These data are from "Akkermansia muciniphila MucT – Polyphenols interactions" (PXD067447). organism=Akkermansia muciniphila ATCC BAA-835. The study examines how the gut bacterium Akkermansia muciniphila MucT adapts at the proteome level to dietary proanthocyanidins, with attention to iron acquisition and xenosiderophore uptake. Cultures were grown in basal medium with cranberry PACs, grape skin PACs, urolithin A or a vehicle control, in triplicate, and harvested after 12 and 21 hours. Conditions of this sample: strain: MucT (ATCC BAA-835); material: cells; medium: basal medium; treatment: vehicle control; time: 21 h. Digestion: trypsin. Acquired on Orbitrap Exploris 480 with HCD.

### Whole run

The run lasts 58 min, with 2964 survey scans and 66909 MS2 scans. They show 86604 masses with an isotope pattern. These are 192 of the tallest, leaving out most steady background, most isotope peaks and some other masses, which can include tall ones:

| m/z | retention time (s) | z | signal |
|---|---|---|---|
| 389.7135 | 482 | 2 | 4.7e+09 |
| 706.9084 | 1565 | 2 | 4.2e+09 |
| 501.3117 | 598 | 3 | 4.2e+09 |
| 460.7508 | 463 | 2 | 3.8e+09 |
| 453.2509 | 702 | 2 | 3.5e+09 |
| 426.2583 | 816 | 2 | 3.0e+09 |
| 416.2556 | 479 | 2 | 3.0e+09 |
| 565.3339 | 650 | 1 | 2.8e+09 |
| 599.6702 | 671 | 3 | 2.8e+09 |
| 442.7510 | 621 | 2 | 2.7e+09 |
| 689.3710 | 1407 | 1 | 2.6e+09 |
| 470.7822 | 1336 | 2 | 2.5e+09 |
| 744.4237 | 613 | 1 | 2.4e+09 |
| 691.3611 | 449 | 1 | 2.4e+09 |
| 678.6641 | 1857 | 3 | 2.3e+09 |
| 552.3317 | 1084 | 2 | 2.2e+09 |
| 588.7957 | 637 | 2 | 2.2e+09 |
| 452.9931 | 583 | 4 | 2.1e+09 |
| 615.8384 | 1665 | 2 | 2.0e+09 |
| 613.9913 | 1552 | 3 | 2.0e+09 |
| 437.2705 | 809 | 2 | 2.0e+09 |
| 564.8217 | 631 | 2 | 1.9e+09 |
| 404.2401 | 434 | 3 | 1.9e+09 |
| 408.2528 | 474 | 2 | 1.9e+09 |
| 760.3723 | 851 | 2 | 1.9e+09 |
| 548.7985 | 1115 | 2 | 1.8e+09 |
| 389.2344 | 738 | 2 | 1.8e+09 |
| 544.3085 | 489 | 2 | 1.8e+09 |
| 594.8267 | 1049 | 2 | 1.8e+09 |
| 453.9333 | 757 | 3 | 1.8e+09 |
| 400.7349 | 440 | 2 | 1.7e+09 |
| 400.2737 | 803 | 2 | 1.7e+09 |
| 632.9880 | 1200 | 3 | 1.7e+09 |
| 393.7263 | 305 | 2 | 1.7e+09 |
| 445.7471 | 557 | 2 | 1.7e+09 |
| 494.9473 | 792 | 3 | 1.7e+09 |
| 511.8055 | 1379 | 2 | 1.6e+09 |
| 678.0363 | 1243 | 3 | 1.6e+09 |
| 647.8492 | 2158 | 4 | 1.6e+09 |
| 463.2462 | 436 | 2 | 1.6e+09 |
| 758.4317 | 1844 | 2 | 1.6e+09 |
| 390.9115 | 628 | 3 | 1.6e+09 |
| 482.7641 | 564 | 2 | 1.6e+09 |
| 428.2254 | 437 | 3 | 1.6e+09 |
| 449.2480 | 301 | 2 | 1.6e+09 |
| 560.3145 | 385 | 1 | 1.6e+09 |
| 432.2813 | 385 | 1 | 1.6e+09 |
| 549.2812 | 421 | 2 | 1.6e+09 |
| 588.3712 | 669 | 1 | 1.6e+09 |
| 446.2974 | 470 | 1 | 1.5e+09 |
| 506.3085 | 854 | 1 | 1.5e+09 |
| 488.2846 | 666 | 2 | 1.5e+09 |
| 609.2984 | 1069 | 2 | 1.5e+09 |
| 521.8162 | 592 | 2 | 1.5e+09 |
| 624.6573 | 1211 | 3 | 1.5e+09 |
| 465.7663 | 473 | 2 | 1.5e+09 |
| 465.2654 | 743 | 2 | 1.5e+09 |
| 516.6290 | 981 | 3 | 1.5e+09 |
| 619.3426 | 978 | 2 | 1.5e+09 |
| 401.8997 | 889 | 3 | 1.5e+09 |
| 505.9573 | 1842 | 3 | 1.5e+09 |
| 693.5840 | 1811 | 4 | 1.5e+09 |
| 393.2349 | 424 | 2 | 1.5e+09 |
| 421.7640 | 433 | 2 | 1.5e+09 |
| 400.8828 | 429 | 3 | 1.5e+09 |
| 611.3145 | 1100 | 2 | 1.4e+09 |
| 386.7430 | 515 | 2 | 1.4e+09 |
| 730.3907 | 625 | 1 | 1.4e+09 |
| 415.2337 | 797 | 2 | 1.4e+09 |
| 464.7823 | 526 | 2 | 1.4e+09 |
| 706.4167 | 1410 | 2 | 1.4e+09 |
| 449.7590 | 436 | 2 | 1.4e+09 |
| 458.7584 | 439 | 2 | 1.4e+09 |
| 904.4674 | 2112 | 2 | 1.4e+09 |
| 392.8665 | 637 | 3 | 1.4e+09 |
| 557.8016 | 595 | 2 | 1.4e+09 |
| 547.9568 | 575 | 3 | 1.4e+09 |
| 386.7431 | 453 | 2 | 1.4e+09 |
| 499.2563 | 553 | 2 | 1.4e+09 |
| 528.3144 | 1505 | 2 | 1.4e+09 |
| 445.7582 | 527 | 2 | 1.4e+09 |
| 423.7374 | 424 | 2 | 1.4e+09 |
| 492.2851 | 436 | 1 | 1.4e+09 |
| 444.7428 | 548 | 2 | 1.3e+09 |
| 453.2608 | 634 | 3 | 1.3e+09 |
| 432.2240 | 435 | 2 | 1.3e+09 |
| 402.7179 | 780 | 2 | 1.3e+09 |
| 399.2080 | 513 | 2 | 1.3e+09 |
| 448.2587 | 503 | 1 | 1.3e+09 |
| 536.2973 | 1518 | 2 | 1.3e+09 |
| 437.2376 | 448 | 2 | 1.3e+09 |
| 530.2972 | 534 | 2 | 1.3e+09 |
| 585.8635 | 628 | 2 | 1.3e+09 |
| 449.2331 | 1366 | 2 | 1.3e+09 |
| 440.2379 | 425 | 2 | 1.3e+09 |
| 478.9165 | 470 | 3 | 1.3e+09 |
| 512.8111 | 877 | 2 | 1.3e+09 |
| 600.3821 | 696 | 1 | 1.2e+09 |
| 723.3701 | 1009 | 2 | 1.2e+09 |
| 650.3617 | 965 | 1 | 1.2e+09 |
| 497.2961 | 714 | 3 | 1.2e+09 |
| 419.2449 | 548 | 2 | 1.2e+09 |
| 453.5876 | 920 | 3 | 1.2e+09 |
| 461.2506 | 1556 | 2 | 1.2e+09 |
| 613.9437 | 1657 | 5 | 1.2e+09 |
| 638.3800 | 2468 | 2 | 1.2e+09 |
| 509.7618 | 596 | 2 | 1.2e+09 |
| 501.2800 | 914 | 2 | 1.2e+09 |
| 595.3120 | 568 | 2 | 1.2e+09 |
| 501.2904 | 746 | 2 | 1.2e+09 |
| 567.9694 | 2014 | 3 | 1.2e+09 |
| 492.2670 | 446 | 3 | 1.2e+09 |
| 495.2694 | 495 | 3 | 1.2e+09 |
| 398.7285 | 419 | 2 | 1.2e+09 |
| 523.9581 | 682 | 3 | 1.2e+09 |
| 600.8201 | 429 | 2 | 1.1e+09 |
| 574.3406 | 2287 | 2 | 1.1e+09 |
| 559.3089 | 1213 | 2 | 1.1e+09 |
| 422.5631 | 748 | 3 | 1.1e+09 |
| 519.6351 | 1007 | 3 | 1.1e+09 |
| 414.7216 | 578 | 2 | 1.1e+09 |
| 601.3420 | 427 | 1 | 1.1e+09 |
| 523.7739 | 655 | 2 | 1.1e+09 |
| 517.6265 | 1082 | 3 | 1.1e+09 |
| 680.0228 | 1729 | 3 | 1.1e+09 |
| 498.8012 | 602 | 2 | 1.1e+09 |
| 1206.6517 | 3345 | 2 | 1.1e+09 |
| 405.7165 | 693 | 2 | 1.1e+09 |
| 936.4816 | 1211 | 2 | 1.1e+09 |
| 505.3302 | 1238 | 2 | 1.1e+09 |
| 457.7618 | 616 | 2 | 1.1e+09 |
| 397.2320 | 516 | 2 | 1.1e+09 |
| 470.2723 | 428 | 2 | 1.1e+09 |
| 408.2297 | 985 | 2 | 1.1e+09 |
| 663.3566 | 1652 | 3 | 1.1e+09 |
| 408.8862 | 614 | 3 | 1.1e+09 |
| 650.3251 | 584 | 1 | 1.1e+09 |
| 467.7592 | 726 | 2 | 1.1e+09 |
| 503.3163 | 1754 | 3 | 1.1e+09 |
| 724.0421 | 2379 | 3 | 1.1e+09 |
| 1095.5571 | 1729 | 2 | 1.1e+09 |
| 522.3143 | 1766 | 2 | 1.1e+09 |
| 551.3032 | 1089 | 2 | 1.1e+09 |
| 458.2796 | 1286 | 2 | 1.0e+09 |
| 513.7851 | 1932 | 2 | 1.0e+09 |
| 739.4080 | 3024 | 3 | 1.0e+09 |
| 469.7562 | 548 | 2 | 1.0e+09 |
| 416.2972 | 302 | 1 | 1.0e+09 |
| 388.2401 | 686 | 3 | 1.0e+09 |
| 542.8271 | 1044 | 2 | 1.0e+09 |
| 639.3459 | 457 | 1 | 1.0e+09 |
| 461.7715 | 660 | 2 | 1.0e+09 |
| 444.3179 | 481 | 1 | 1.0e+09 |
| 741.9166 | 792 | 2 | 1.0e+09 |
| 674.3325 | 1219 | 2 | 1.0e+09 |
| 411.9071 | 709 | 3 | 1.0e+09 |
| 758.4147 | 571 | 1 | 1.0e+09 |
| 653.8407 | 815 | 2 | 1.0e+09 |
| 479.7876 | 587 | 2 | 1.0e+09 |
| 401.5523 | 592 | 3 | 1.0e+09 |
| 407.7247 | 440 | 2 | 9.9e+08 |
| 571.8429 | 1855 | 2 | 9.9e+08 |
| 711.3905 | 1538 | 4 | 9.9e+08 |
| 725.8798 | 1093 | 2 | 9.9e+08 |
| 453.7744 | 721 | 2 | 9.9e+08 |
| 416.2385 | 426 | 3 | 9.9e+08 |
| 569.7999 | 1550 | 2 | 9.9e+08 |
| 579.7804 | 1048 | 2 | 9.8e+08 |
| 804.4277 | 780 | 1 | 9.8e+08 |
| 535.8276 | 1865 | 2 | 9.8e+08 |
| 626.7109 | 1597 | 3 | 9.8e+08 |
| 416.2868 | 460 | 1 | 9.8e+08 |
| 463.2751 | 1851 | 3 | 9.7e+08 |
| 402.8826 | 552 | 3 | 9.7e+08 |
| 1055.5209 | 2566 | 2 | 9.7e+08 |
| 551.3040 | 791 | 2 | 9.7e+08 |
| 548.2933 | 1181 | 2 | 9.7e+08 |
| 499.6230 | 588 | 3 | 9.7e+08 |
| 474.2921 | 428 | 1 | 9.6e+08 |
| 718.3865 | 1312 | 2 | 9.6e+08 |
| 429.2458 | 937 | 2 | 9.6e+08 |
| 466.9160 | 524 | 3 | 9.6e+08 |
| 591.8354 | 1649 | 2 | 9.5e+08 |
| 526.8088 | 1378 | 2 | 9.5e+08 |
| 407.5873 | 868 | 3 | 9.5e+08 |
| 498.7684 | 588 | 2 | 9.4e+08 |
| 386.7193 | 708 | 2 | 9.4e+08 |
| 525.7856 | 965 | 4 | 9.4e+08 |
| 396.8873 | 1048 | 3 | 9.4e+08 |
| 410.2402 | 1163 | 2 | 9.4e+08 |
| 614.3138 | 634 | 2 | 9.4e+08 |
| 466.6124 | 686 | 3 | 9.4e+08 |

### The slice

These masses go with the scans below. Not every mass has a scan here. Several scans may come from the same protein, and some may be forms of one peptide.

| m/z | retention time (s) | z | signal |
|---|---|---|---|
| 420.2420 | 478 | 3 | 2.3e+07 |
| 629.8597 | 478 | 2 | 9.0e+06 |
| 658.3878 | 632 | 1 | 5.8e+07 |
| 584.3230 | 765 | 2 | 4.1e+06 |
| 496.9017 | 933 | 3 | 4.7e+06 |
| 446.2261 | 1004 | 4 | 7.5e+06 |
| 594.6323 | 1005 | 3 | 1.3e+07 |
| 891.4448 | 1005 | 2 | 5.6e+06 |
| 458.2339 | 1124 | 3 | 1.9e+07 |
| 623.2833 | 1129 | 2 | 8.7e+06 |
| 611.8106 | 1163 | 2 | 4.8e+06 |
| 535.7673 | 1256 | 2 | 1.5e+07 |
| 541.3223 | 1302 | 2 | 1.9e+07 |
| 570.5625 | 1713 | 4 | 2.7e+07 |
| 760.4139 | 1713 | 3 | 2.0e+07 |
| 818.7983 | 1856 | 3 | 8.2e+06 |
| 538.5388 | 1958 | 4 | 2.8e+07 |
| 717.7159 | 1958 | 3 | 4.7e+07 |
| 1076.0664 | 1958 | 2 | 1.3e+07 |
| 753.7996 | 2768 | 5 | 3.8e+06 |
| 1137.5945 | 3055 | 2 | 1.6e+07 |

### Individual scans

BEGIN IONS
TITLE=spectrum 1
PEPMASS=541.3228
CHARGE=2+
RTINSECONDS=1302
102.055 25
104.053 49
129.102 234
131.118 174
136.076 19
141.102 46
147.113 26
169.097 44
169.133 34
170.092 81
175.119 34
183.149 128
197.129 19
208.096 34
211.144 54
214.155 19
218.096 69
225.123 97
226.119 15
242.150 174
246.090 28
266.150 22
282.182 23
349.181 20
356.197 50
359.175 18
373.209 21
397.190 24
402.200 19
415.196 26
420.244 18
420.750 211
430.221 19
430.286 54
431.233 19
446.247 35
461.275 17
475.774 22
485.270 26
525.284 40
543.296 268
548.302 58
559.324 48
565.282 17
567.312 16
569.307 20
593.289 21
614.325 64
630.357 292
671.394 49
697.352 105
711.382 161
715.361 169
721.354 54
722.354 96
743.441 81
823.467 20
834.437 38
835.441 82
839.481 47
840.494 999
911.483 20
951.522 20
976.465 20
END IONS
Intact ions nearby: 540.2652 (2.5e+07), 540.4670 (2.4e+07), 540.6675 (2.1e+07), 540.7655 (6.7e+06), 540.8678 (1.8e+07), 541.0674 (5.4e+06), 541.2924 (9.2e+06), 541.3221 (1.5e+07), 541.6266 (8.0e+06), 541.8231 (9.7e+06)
Possible peptides:
* LQPIAEGVVR (0.99)
Annotation:
- y8, 840.494
- y6, 630.357
- y8^2, 420.750
- b2, 242.150
- int. PI-CO, 183.149
- b2-NH3, 225.123
- y7, 743.441
- int. PI, 211.144
- y5, 559.324
- y1, 175.119
- immonium E, 102.055
- int. PIA, 282.182
- y9-H2O^2, 475.774
- y9-NH3, 951.522
- y8-NH3, 823.467
- a2, 214.155
- int. PIAEGV, 567.312
- int. QP, 226.119
Likely also present: NMLGAYGPEK [z=2] - y1 147.113, b2 246.090, b3 359.175, y3 373.209, y5 593.289, y7 721.354, y8 834.437

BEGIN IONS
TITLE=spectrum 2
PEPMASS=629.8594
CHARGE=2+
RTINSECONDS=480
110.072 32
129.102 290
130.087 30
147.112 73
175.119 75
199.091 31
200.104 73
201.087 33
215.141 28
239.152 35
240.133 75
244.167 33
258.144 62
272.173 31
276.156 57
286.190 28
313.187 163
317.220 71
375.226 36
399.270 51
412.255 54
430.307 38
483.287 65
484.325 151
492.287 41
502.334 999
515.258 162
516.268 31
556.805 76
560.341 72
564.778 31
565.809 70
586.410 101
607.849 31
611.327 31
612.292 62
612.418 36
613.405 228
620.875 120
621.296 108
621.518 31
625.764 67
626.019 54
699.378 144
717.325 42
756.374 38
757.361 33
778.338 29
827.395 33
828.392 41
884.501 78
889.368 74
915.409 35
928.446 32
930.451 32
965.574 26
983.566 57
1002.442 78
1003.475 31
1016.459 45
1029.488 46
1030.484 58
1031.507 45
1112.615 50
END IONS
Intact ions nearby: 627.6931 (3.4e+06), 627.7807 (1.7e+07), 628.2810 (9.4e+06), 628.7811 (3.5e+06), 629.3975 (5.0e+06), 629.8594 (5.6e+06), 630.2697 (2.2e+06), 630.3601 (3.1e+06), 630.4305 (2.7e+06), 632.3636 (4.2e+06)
Possible peptides:
* TNRVIDGKVEK (0.90)
Annotation:
- y1-H2O, 129.102
- b6, 699.378
- b8, 884.501
- b10^2, 556.805
- y1, 147.112
- y5, 560.341
- b9-H2O^2, 483.287
- y2-H2O, 258.144
- b9, 983.566
- y2, 276.156
- b10, 1112.615
- b9^2, 492.287
- y3, 375.226
- y1-NH3, 130.087

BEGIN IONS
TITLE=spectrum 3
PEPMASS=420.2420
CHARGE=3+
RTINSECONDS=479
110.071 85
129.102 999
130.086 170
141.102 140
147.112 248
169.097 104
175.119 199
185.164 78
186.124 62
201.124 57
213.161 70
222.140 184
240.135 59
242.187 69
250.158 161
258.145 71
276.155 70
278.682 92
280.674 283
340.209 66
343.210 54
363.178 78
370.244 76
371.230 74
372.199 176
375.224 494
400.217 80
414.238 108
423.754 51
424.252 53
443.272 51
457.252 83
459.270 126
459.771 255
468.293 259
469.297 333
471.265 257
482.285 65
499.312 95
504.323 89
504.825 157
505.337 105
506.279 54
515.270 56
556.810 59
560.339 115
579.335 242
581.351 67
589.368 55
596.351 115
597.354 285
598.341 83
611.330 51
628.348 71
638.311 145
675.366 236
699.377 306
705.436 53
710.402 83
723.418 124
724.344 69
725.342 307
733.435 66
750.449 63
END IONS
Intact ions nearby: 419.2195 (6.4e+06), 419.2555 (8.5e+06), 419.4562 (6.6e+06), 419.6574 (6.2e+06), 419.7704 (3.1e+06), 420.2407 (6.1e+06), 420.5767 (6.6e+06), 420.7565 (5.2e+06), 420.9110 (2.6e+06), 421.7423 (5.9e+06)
Same neutral mass as scan 2, at another charge and at about the same time. The peaks in common include scan 2's b6, b10^2, y1, y2, y3 and y5.
Possible peptides:
* TNRVIDGKVEK (0.99)
Annotation:
- y1-H2O, 129.102
- y3, 375.224
- b6, 699.377
- y5^2, 280.674
- b4, 471.265
- y1, 147.112
- y10^2, 579.335
- y6, 675.366
- b3, 372.199
- y1-NH3, 130.086
- y5, 560.339
- precursor-H2O^3, 414.238
- int. DGKV, 400.217
- y2-H2O, 258.145
- y2, 276.155
- b10^2, 556.810
- a4, 443.272

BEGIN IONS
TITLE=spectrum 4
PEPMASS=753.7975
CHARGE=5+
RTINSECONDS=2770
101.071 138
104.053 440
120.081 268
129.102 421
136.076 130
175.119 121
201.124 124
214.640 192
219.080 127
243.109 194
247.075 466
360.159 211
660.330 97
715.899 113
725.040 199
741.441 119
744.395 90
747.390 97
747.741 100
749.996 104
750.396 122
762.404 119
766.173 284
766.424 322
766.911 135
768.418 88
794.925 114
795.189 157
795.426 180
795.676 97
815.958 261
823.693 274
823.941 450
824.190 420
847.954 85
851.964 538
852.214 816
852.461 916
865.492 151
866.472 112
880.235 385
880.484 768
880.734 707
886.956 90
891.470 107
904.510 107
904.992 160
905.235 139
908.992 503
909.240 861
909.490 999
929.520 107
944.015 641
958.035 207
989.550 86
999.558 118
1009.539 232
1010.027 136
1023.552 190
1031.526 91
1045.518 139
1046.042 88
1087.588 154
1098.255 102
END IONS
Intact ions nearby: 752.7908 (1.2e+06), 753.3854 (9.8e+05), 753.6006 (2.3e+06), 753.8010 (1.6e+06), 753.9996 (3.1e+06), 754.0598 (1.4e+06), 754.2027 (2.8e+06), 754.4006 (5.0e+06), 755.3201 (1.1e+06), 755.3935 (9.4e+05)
Possible peptides: not identified

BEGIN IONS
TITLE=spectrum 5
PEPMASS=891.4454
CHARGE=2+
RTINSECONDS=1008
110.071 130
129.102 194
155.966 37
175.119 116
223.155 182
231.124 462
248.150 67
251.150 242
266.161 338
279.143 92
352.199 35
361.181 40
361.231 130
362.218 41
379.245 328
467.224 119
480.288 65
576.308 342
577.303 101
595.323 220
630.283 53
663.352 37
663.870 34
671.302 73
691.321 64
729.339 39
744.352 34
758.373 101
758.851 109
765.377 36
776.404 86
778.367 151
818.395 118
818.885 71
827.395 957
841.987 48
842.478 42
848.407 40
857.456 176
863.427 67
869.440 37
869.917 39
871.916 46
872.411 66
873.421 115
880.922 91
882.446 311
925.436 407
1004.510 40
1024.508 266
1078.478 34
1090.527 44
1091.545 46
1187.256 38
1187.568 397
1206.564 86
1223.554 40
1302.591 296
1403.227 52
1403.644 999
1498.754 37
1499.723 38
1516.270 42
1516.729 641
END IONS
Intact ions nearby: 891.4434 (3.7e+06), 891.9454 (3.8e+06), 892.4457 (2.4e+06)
Possible peptides:
* KHITDYVFSDSKGER (0.99)
Annotation:
- y12, 1403.644
- y14^2, 827.395
- y13, 1516.729
- y8, 925.436
- y10, 1187.568
- y5, 576.308
- b2, 266.161
- b3, 379.245
- precursor-H2O^2, 882.446
- y11, 1302.591
- y9, 1024.508
- int. HI, 251.150
- b5, 595.323
- int. HI-CO, 223.155
- b7, 857.456
- y7, 778.367
- b3-H2O, 361.231
- immonium H, 110.071
- int. HITD, 467.224
- y14-H2O^2, 818.395
- y1, 175.119
- b6, 758.373
- b5-H2O, 577.303
- b10, 1206.564
- y14-NH3^2, 818.885
- b2-H2O, 248.150
- b4, 480.288
- b9, 1091.545
- b3-NH3, 362.218
- y3, 361.181
- b8, 1004.510
- int. HIT, 352.199

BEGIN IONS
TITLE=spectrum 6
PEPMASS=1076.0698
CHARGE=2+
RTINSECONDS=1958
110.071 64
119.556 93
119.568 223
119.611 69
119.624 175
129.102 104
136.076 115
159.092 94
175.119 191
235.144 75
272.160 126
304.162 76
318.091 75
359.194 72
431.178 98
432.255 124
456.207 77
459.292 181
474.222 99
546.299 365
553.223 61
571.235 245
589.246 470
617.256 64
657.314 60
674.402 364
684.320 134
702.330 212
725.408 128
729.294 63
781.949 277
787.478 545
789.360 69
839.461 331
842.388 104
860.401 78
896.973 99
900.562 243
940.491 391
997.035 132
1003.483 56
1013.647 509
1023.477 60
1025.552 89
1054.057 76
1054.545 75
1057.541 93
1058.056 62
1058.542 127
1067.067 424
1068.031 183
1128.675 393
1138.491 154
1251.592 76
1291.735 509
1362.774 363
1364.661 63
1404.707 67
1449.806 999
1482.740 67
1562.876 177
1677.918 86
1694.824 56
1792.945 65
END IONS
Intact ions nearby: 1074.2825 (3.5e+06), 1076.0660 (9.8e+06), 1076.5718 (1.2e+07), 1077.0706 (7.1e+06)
Possible peptides:
* TGLSDDISAYDLILKNKER (0.99)
Annotation:
- y12, 1449.806
- y6, 787.478
- y8, 1013.647
- y10, 1291.735
- b6, 589.246
- precursor-H2O^2, 1067.067
- y9, 1128.675
- y16^2, 940.491
- y4, 546.299
- y11, 1362.774
- y14^2, 839.461
- y13^2, 781.949
- b6-H2O, 571.235
- y7, 900.562
- b7, 702.330
- y1, 175.119
- b11, 1138.491
- b7-H2O, 684.320
- y17^2, 997.035
- y12^2, 725.408
- b3, 272.160
- y3, 432.255
- immonium Y, 136.076
- b9-H2O, 842.388
- b5, 474.222
- y15^2, 896.973
- int. LSDD, 431.178
- y18^2, 1025.552
- y14, 1677.918
- b9, 860.401
- b5-H2O, 456.207
- y2, 304.162
- int. SDD, 318.091
- b4, 359.194
- b8, 789.360
- y15, 1792.945
- b13, 1364.661

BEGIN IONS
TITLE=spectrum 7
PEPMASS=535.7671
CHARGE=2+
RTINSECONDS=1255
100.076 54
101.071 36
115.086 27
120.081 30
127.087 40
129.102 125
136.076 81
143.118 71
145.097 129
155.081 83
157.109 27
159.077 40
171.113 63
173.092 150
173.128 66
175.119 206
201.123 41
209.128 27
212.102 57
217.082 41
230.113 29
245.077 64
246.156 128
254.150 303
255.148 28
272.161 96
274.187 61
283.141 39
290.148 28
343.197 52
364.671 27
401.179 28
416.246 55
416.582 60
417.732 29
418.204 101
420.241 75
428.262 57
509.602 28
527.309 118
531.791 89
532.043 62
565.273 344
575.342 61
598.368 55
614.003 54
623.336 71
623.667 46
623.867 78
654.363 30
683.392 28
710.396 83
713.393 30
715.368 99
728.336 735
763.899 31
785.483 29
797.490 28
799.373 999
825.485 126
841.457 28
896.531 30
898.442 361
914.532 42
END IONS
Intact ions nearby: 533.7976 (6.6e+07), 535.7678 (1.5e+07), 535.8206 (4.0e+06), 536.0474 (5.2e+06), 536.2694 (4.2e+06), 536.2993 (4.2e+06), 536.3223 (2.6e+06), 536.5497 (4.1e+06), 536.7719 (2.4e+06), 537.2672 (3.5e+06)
Possible peptides:
* ATVAYFQDR (0.99)
Annotation:
- y6, 799.373
- y5, 728.336
- y7, 898.442
- y4, 565.273
- b3-H2O, 254.150
- y1, 175.119
- b2, 173.092
- a2, 145.097
- y3, 418.204
- b3, 272.161
- b2-H2O, 155.081
- immonium Y, 136.076
- int. VA-CO, 143.118
- int. TV-CO, 173.128
- int. VA, 171.113
- b4, 343.197
- int. TV, 201.123
- y4^2, 283.141
- immonium Q, 101.071
- immonium F, 120.081
- y2, 290.148
- y3-NH3, 401.179
- y1-H2O, 157.109
- y5^2, 364.671

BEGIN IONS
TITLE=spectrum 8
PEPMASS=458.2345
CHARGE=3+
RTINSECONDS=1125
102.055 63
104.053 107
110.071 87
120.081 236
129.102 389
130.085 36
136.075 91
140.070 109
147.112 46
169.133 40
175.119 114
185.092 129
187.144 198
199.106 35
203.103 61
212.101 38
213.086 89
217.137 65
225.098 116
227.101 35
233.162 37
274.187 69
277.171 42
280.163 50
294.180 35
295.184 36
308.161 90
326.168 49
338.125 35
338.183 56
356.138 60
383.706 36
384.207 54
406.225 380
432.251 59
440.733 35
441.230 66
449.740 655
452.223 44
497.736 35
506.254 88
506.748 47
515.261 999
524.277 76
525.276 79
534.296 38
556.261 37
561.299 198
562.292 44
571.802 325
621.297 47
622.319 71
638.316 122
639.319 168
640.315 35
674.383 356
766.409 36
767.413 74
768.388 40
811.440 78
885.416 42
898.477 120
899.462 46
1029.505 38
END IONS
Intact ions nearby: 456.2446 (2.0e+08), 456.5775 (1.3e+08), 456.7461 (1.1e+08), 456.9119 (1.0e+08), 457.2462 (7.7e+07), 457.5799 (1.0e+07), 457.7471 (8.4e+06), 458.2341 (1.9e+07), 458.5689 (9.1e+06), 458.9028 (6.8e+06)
Possible peptides:
* ETIMSHLEKER (0.99)
Annotation:
- y8^2, 515.261
- y7^2, 449.740
- y6^2, 406.225
- y5, 674.383
- y9^2, 571.802
- y4, 561.299
- y7, 898.477
- int. SH, 225.098
- y1, 175.119
- immonium M, 104.053
- b2-H2O, 213.086
- y8-H2O^2, 506.254
- immonium H, 110.071
- y6, 811.440
- y7-NH3^2, 441.230
- a1, 102.055
- a2, 203.103
- int. MSH, 356.138
- y3, 432.251
- int. SHL, 338.183
- b3-H2O, 326.168
- y8-NH3^2, 506.748
- y8, 1029.505
- int. MSH-H2O, 338.125
- y7-H2O^2, 440.733

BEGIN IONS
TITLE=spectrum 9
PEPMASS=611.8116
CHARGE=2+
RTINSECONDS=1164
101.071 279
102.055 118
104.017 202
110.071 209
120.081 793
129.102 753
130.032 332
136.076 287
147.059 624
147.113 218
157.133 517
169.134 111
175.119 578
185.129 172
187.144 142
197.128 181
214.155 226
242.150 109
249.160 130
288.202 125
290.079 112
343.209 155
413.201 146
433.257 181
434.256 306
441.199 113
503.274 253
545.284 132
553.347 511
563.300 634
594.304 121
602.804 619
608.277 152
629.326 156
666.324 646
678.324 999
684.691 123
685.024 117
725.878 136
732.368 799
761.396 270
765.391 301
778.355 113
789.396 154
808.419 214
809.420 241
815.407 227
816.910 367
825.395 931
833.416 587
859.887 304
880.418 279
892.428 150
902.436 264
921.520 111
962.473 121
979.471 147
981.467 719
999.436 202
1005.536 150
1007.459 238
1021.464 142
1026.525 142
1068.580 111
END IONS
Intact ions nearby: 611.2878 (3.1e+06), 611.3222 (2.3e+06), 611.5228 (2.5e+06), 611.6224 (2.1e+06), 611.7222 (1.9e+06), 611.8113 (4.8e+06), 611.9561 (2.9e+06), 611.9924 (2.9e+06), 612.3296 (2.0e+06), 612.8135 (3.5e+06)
Possible peptides:
* QLTDVCTSTVR (0.99)
Annotation:
- y9, 981.467
- y6, 666.324
- precursor-H2O^2, 602.804
- y1, 175.119
- y7, 765.391
- y8, 880.418
- a1, 101.071
- a2, 214.155
- b4-NH3, 441.199
- b2, 242.150

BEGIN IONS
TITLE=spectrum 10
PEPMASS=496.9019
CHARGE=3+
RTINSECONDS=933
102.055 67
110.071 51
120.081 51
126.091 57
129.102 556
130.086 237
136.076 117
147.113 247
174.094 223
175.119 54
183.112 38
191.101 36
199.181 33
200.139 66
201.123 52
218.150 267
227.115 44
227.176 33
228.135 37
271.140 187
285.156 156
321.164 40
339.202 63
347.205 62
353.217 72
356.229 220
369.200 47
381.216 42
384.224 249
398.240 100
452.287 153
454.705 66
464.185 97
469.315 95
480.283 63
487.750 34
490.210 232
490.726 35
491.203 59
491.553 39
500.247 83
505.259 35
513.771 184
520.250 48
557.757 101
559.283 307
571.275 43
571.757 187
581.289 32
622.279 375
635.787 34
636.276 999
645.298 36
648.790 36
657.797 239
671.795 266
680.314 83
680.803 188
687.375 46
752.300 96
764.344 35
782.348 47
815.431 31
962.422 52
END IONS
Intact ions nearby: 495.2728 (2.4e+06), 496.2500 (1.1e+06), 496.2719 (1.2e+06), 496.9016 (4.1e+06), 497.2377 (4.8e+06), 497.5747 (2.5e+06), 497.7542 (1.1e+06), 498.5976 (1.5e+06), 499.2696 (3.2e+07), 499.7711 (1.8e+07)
Possible peptides:
* SRMDFDRAYEAK (0.99)
Annotation:
- b10^2, 636.276
- y1-H2O, 129.102
- y2, 218.150
- b11^2, 671.795
- y1, 147.113
- y1-NH3, 130.086
- b4, 490.210
- b9^2, 571.757
- immonium Y, 136.076
- y9^2, 557.757
- b6, 752.300
- y8^2, 500.247
- immonium E, 102.055
- y2-H2O, 200.139
- b7^2, 454.705
- b8-NH3, 962.422
- y2-NH3, 201.123
- immonium F, 120.081
- int. RAYE, 520.250
- y6^2, 369.200
- b2-NH3, 227.115
- y5, 581.289

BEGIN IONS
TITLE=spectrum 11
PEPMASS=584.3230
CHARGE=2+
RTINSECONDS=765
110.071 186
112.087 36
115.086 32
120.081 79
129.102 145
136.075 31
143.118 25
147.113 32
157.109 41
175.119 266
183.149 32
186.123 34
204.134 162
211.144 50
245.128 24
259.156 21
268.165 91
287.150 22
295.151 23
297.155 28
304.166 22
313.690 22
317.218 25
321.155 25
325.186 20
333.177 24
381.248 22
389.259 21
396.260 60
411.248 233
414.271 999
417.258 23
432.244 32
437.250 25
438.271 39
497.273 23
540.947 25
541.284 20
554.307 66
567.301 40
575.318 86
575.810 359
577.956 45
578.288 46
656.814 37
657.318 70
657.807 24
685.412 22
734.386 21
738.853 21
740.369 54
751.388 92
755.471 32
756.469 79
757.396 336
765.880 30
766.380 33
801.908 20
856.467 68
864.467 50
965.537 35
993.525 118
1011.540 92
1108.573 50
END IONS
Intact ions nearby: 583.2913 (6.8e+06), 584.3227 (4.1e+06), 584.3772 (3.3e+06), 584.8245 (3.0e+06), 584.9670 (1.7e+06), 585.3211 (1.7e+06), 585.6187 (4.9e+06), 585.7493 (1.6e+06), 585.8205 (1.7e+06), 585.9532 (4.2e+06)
Possible peptides:
* RFLPQDVHR (0.99)
Annotation:
- precursor-NH3^2, 575.810
- b6, 757.396
- y1, 175.119
- y3, 411.248
- immonium H, 110.071
- b8, 993.525
- y8, 1011.540
- y6, 751.388
- precursor-H2O^2, 575.318
- immonium F, 120.081
- b7, 856.467
- b6-NH3, 740.369
- int. LP, 211.144
- y7, 864.467
- y1-H2O, 157.109
- immonium R-NH3, 112.087
- a8, 965.537
- int. LP-CO, 183.149
- y2-NH3, 295.151
- b8^2, 497.273
- b3, 417.258
- b2-NH3, 287.150
- a3, 389.259

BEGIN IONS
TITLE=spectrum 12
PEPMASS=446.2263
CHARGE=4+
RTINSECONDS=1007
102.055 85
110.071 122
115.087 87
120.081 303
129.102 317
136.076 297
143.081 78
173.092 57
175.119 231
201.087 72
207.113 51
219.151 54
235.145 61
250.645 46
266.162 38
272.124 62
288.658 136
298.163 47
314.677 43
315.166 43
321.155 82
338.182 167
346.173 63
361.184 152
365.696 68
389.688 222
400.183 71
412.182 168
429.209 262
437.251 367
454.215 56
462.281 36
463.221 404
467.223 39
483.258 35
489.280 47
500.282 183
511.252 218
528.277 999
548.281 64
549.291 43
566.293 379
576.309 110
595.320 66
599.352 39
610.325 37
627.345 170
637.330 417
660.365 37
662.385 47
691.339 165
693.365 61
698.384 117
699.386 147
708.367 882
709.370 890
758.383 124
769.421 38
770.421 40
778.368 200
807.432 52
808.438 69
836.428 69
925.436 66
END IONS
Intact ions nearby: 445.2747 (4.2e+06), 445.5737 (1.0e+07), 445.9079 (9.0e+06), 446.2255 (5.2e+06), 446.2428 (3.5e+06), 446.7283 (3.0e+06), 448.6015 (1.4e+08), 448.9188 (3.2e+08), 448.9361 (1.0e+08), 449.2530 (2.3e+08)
The same neutral mass as scan 5, at another charge and at about the same time. The peaks in common include that scan's b2, b5, b6, y1, y3, y5, y7 and y8.
Possible peptides:
* KHITDYVFSDSKGER (0.99)
Annotation:
- y8^2, 463.221
- immonium F, 120.081
- immonium Y, 136.076
- y1, 175.119
- y7^2, 389.688
- y7, 778.368
- y6, 691.339
- y3, 361.184
- y5^2, 288.658
- b6, 758.383
- immonium H, 110.071
- y5, 576.309
- immonium E, 102.055
- y8, 925.436
- b5, 595.320
- y6^2, 346.173
- y8-H2O^2, 454.215
- b5^2, 298.163
- y4, 489.280
- int. HITD, 467.223
- b2, 266.162
- b4-H2O, 462.281
Likely also present: KGENVVAAEVYR [z=3] - b3 315.166, y2 338.182, b4 429.209, y3 437.251, b5 528.277, y4 566.293, b6 627.345, y5 637.330, b7 698.384, y6 708.367, b8 769.421, y7 807.432

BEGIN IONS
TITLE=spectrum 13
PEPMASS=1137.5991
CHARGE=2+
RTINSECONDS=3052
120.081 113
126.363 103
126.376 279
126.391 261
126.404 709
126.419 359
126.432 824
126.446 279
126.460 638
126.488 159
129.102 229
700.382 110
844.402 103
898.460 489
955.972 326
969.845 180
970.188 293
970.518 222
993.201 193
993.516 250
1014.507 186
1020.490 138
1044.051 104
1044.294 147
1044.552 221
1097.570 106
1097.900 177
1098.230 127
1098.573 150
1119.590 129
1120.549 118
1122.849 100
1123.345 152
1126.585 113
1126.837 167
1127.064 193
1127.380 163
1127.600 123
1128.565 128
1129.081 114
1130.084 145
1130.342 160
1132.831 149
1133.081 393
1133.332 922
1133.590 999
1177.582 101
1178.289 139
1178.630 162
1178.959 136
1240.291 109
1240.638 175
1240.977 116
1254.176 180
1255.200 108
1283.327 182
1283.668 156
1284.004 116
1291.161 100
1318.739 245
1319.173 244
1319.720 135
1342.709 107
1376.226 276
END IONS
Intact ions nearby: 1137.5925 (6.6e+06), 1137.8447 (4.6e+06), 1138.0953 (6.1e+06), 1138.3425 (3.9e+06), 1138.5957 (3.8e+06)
Possible peptides: unassigned

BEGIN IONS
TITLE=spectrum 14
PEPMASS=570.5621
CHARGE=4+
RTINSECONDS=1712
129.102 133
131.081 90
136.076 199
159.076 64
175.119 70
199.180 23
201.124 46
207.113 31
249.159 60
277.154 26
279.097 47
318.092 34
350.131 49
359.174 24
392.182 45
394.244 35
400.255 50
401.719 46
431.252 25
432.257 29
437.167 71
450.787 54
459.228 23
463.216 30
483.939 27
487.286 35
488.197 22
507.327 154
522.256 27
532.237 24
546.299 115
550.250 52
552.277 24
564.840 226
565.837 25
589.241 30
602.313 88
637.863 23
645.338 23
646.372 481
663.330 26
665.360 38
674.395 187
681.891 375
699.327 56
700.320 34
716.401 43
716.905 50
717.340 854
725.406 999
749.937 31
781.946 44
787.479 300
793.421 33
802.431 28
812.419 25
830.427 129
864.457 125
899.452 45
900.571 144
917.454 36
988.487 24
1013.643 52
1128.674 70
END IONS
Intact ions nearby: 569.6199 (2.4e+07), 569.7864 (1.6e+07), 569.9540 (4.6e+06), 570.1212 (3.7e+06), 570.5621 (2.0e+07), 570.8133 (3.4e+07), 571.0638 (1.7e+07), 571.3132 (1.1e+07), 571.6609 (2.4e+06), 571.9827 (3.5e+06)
Relative to scan 6, the neutral mass is about 128.09 Da heavier. Shared peaks include that scan's y3, y4, y6, y7, y8, y9, y12^2 and y13^2. Moved by the same mass: scan 6's b3 to 400.255 (b4 here), b4 to 487.286 (b5 here), b5 to 602.313 (b6 here), b6 to 717.340 (b7 here), b7 to 830.427 (b8 here).
Possible peptides:
* KTGLSDDISAYDLILKNKER (0.99)
Annotation:
- y12^2, 725.406
- b7, 717.340
- y10^2, 646.372
- y11^2, 681.891
- y6, 787.479
- y9^2, 564.840
- immonium Y, 136.076
- y5, 674.395
- y8^2, 507.327
- y7, 900.571
- b8, 830.427
- y4, 546.299
- int. TG-CO, 131.081
- b6, 602.313
- int. SAYD, 437.167
- y1, 175.119
- y9, 1128.674
- int. TG, 159.076
- b7-H2O, 699.327
- y7^2, 450.787
- y8, 1013.643
- b4, 400.255
- y12-H2O^2 13C, 716.905
- int. YD, 279.097
- int. LS, 201.124
- b9-H2O, 899.452
- int. YDL, 392.182
- y13^2, 781.946
- y12-H2O^2, 716.401
- b9, 917.454
- b5, 487.286
- y6^2, 394.244
- b7-NH3, 700.320
- int. SDD, 318.092
- int. AYDL, 463.216
- y3, 432.257
- a8, 802.431
- y12^3, 483.939
- b8-H2O, 812.419
- y10^3, 431.252
- b10, 988.487
- b7^2, 359.174
- y10-NH3^2, 637.863
- b9^2, 459.228

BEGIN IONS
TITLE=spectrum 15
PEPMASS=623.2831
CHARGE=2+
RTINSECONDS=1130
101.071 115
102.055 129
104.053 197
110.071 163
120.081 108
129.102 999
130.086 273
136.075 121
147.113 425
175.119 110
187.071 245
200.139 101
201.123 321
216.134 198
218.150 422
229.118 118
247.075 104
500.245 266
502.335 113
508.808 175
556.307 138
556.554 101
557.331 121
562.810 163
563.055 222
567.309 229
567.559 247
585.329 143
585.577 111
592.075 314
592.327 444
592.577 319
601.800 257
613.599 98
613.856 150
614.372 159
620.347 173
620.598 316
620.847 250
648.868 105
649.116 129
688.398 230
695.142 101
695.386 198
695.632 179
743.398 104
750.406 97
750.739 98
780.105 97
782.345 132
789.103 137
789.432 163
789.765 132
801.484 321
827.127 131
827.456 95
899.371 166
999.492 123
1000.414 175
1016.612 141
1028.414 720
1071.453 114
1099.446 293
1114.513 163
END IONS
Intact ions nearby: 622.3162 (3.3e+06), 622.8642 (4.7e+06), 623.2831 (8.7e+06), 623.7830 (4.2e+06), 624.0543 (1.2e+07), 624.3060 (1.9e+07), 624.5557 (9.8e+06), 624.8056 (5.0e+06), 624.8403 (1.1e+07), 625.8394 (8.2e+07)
Compared with scan 10, this peptide measures about 243.13 Da lighter. The peaks in common include scan 10's y1, y2 and y8^2. Shifted by that mass: scan 10's b4 to 247.075 (b2 here).
Possible peptides:
* MDFDRAYEAK (0.99)
Annotation:
- y1-H2O, 129.102
- b8, 1028.414
- y1, 147.113
- y2, 218.150
- y2-NH3, 201.123
- b9, 1099.446
- y1-NH3, 130.086
- y8^2, 500.245
- immonium M, 104.053
- a8, 1000.414
- b7, 899.371
- y9, 1114.513
- immonium E, 102.055
- y8, 999.492
- immonium Y, 136.075
- a9, 1071.453
- immonium F, 120.081
- b2, 247.075
- y2-H2O, 200.139

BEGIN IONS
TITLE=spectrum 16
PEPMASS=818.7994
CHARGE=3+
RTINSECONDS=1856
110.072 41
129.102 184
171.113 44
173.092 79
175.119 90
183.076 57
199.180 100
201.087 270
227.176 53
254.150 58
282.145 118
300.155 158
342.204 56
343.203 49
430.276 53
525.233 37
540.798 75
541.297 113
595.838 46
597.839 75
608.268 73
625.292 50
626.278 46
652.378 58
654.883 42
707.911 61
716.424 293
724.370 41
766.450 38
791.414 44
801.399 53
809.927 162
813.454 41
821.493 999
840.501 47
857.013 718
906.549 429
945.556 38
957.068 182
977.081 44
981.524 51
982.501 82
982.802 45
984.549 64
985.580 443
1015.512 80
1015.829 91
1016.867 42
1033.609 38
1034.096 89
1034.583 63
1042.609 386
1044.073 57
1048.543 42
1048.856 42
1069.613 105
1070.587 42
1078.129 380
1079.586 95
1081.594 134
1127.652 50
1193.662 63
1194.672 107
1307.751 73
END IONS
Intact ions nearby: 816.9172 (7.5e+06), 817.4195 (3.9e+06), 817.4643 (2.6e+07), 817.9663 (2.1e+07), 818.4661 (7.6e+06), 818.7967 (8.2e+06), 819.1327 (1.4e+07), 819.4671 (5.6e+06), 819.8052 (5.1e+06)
Possible peptides:
* EAVANGTVAPLPPRLQPIAEGVVR (0.99)
Annotation:
- y15^2, 821.493
- y16^2, 857.013
- y19^2, 985.580
- y17^2, 906.549
- y20^2, 1042.609
- y21^2, 1078.129
- y13^2, 716.424
- b2, 201.087
- y18^2, 957.068
- b3, 300.155
- b3-H2O, 282.145
- y21-NH3^2, 1069.613
- y1, 175.119
- y20-NH3^2, 1034.096
- a2, 173.092
- y13-NH3^2, 707.911
- b2-H2O, 183.076
- y4, 430.276
- y22^2, 1127.652
- b7-H2O, 625.292
- y8, 840.501
- b7-NH3, 626.278
- int. AV, 171.113
- b6-NH3, 525.233

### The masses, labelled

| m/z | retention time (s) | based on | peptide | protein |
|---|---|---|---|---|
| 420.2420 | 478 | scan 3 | TNRVIDGKVEK | Type III restriction protein res subunit (B2ULF6) |
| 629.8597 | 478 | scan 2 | TNRVIDGKVEK | Type III restriction protein res subunit (B2ULF6) |
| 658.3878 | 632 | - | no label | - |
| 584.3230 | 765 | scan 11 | RFLPQDVHR | Type III restriction protein res subunit (B2ULF6) |
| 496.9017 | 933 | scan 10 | SRMDFDRAYEAK | Type III restriction protein res subunit (B2ULF6) |
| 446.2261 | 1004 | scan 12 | KHITDYVFSDSKGER | Type III restriction protein res subunit (B2ULF6) |
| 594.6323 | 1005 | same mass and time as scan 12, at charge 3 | KHITDYVFSDSKGER | Type III restriction protein res subunit (B2ULF6) |
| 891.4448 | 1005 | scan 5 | KHITDYVFSDSKGER | Type III restriction protein res subunit (B2ULF6) |
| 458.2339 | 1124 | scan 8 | ETIMSHLEKER | Type III restriction protein res subunit (B2ULF6) |
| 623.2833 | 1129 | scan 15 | MDFDRAYEAK | Type III restriction protein res subunit (B2ULF6) |
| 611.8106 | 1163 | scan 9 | QLTDVCTSTVR | Type III restriction protein res subunit (B2ULF6) |
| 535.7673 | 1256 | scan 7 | ATVAYFQDR | Type III restriction protein res subunit (B2ULF6) |
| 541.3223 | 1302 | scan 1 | LQPIAEGVVR | Type III restriction protein res subunit (B2ULF6) |
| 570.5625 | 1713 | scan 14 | KTGLSDDISAYDLILKNKER | Type III restriction protein res subunit (B2ULF6) |
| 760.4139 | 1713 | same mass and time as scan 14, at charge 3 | KTGLSDDISAYDLILKNKER | Type III restriction protein res subunit (B2ULF6) |
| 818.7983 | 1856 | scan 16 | EAVANGTVAPLPPRLQPIAEGVVR | Type III restriction protein res subunit (B2ULF6) |
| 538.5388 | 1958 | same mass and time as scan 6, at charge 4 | TGLSDDISAYDLILKNKER | Type III restriction protein res subunit (B2ULF6) |
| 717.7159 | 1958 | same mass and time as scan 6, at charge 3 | TGLSDDISAYDLILKNKER | Type III restriction protein res subunit (B2ULF6) |
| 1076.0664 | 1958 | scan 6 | TGLSDDISAYDLILKNKER | Type III restriction protein res subunit (B2ULF6) |
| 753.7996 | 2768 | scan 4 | no label | - |
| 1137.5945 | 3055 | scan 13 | no label | - |

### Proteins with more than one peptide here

- Scans 1, 2, 3, 5, 6, 7, 8, 9, 10, 11, 12, 14, 15 and 16: 12 peptides of Type III restriction protein res subunit (Amuc_1522, B2ULF6). These scans cover residues 392-402, 466-474, 483-513, 618-626, 667-690, 791-801 and 879-905 of its 1008 residues.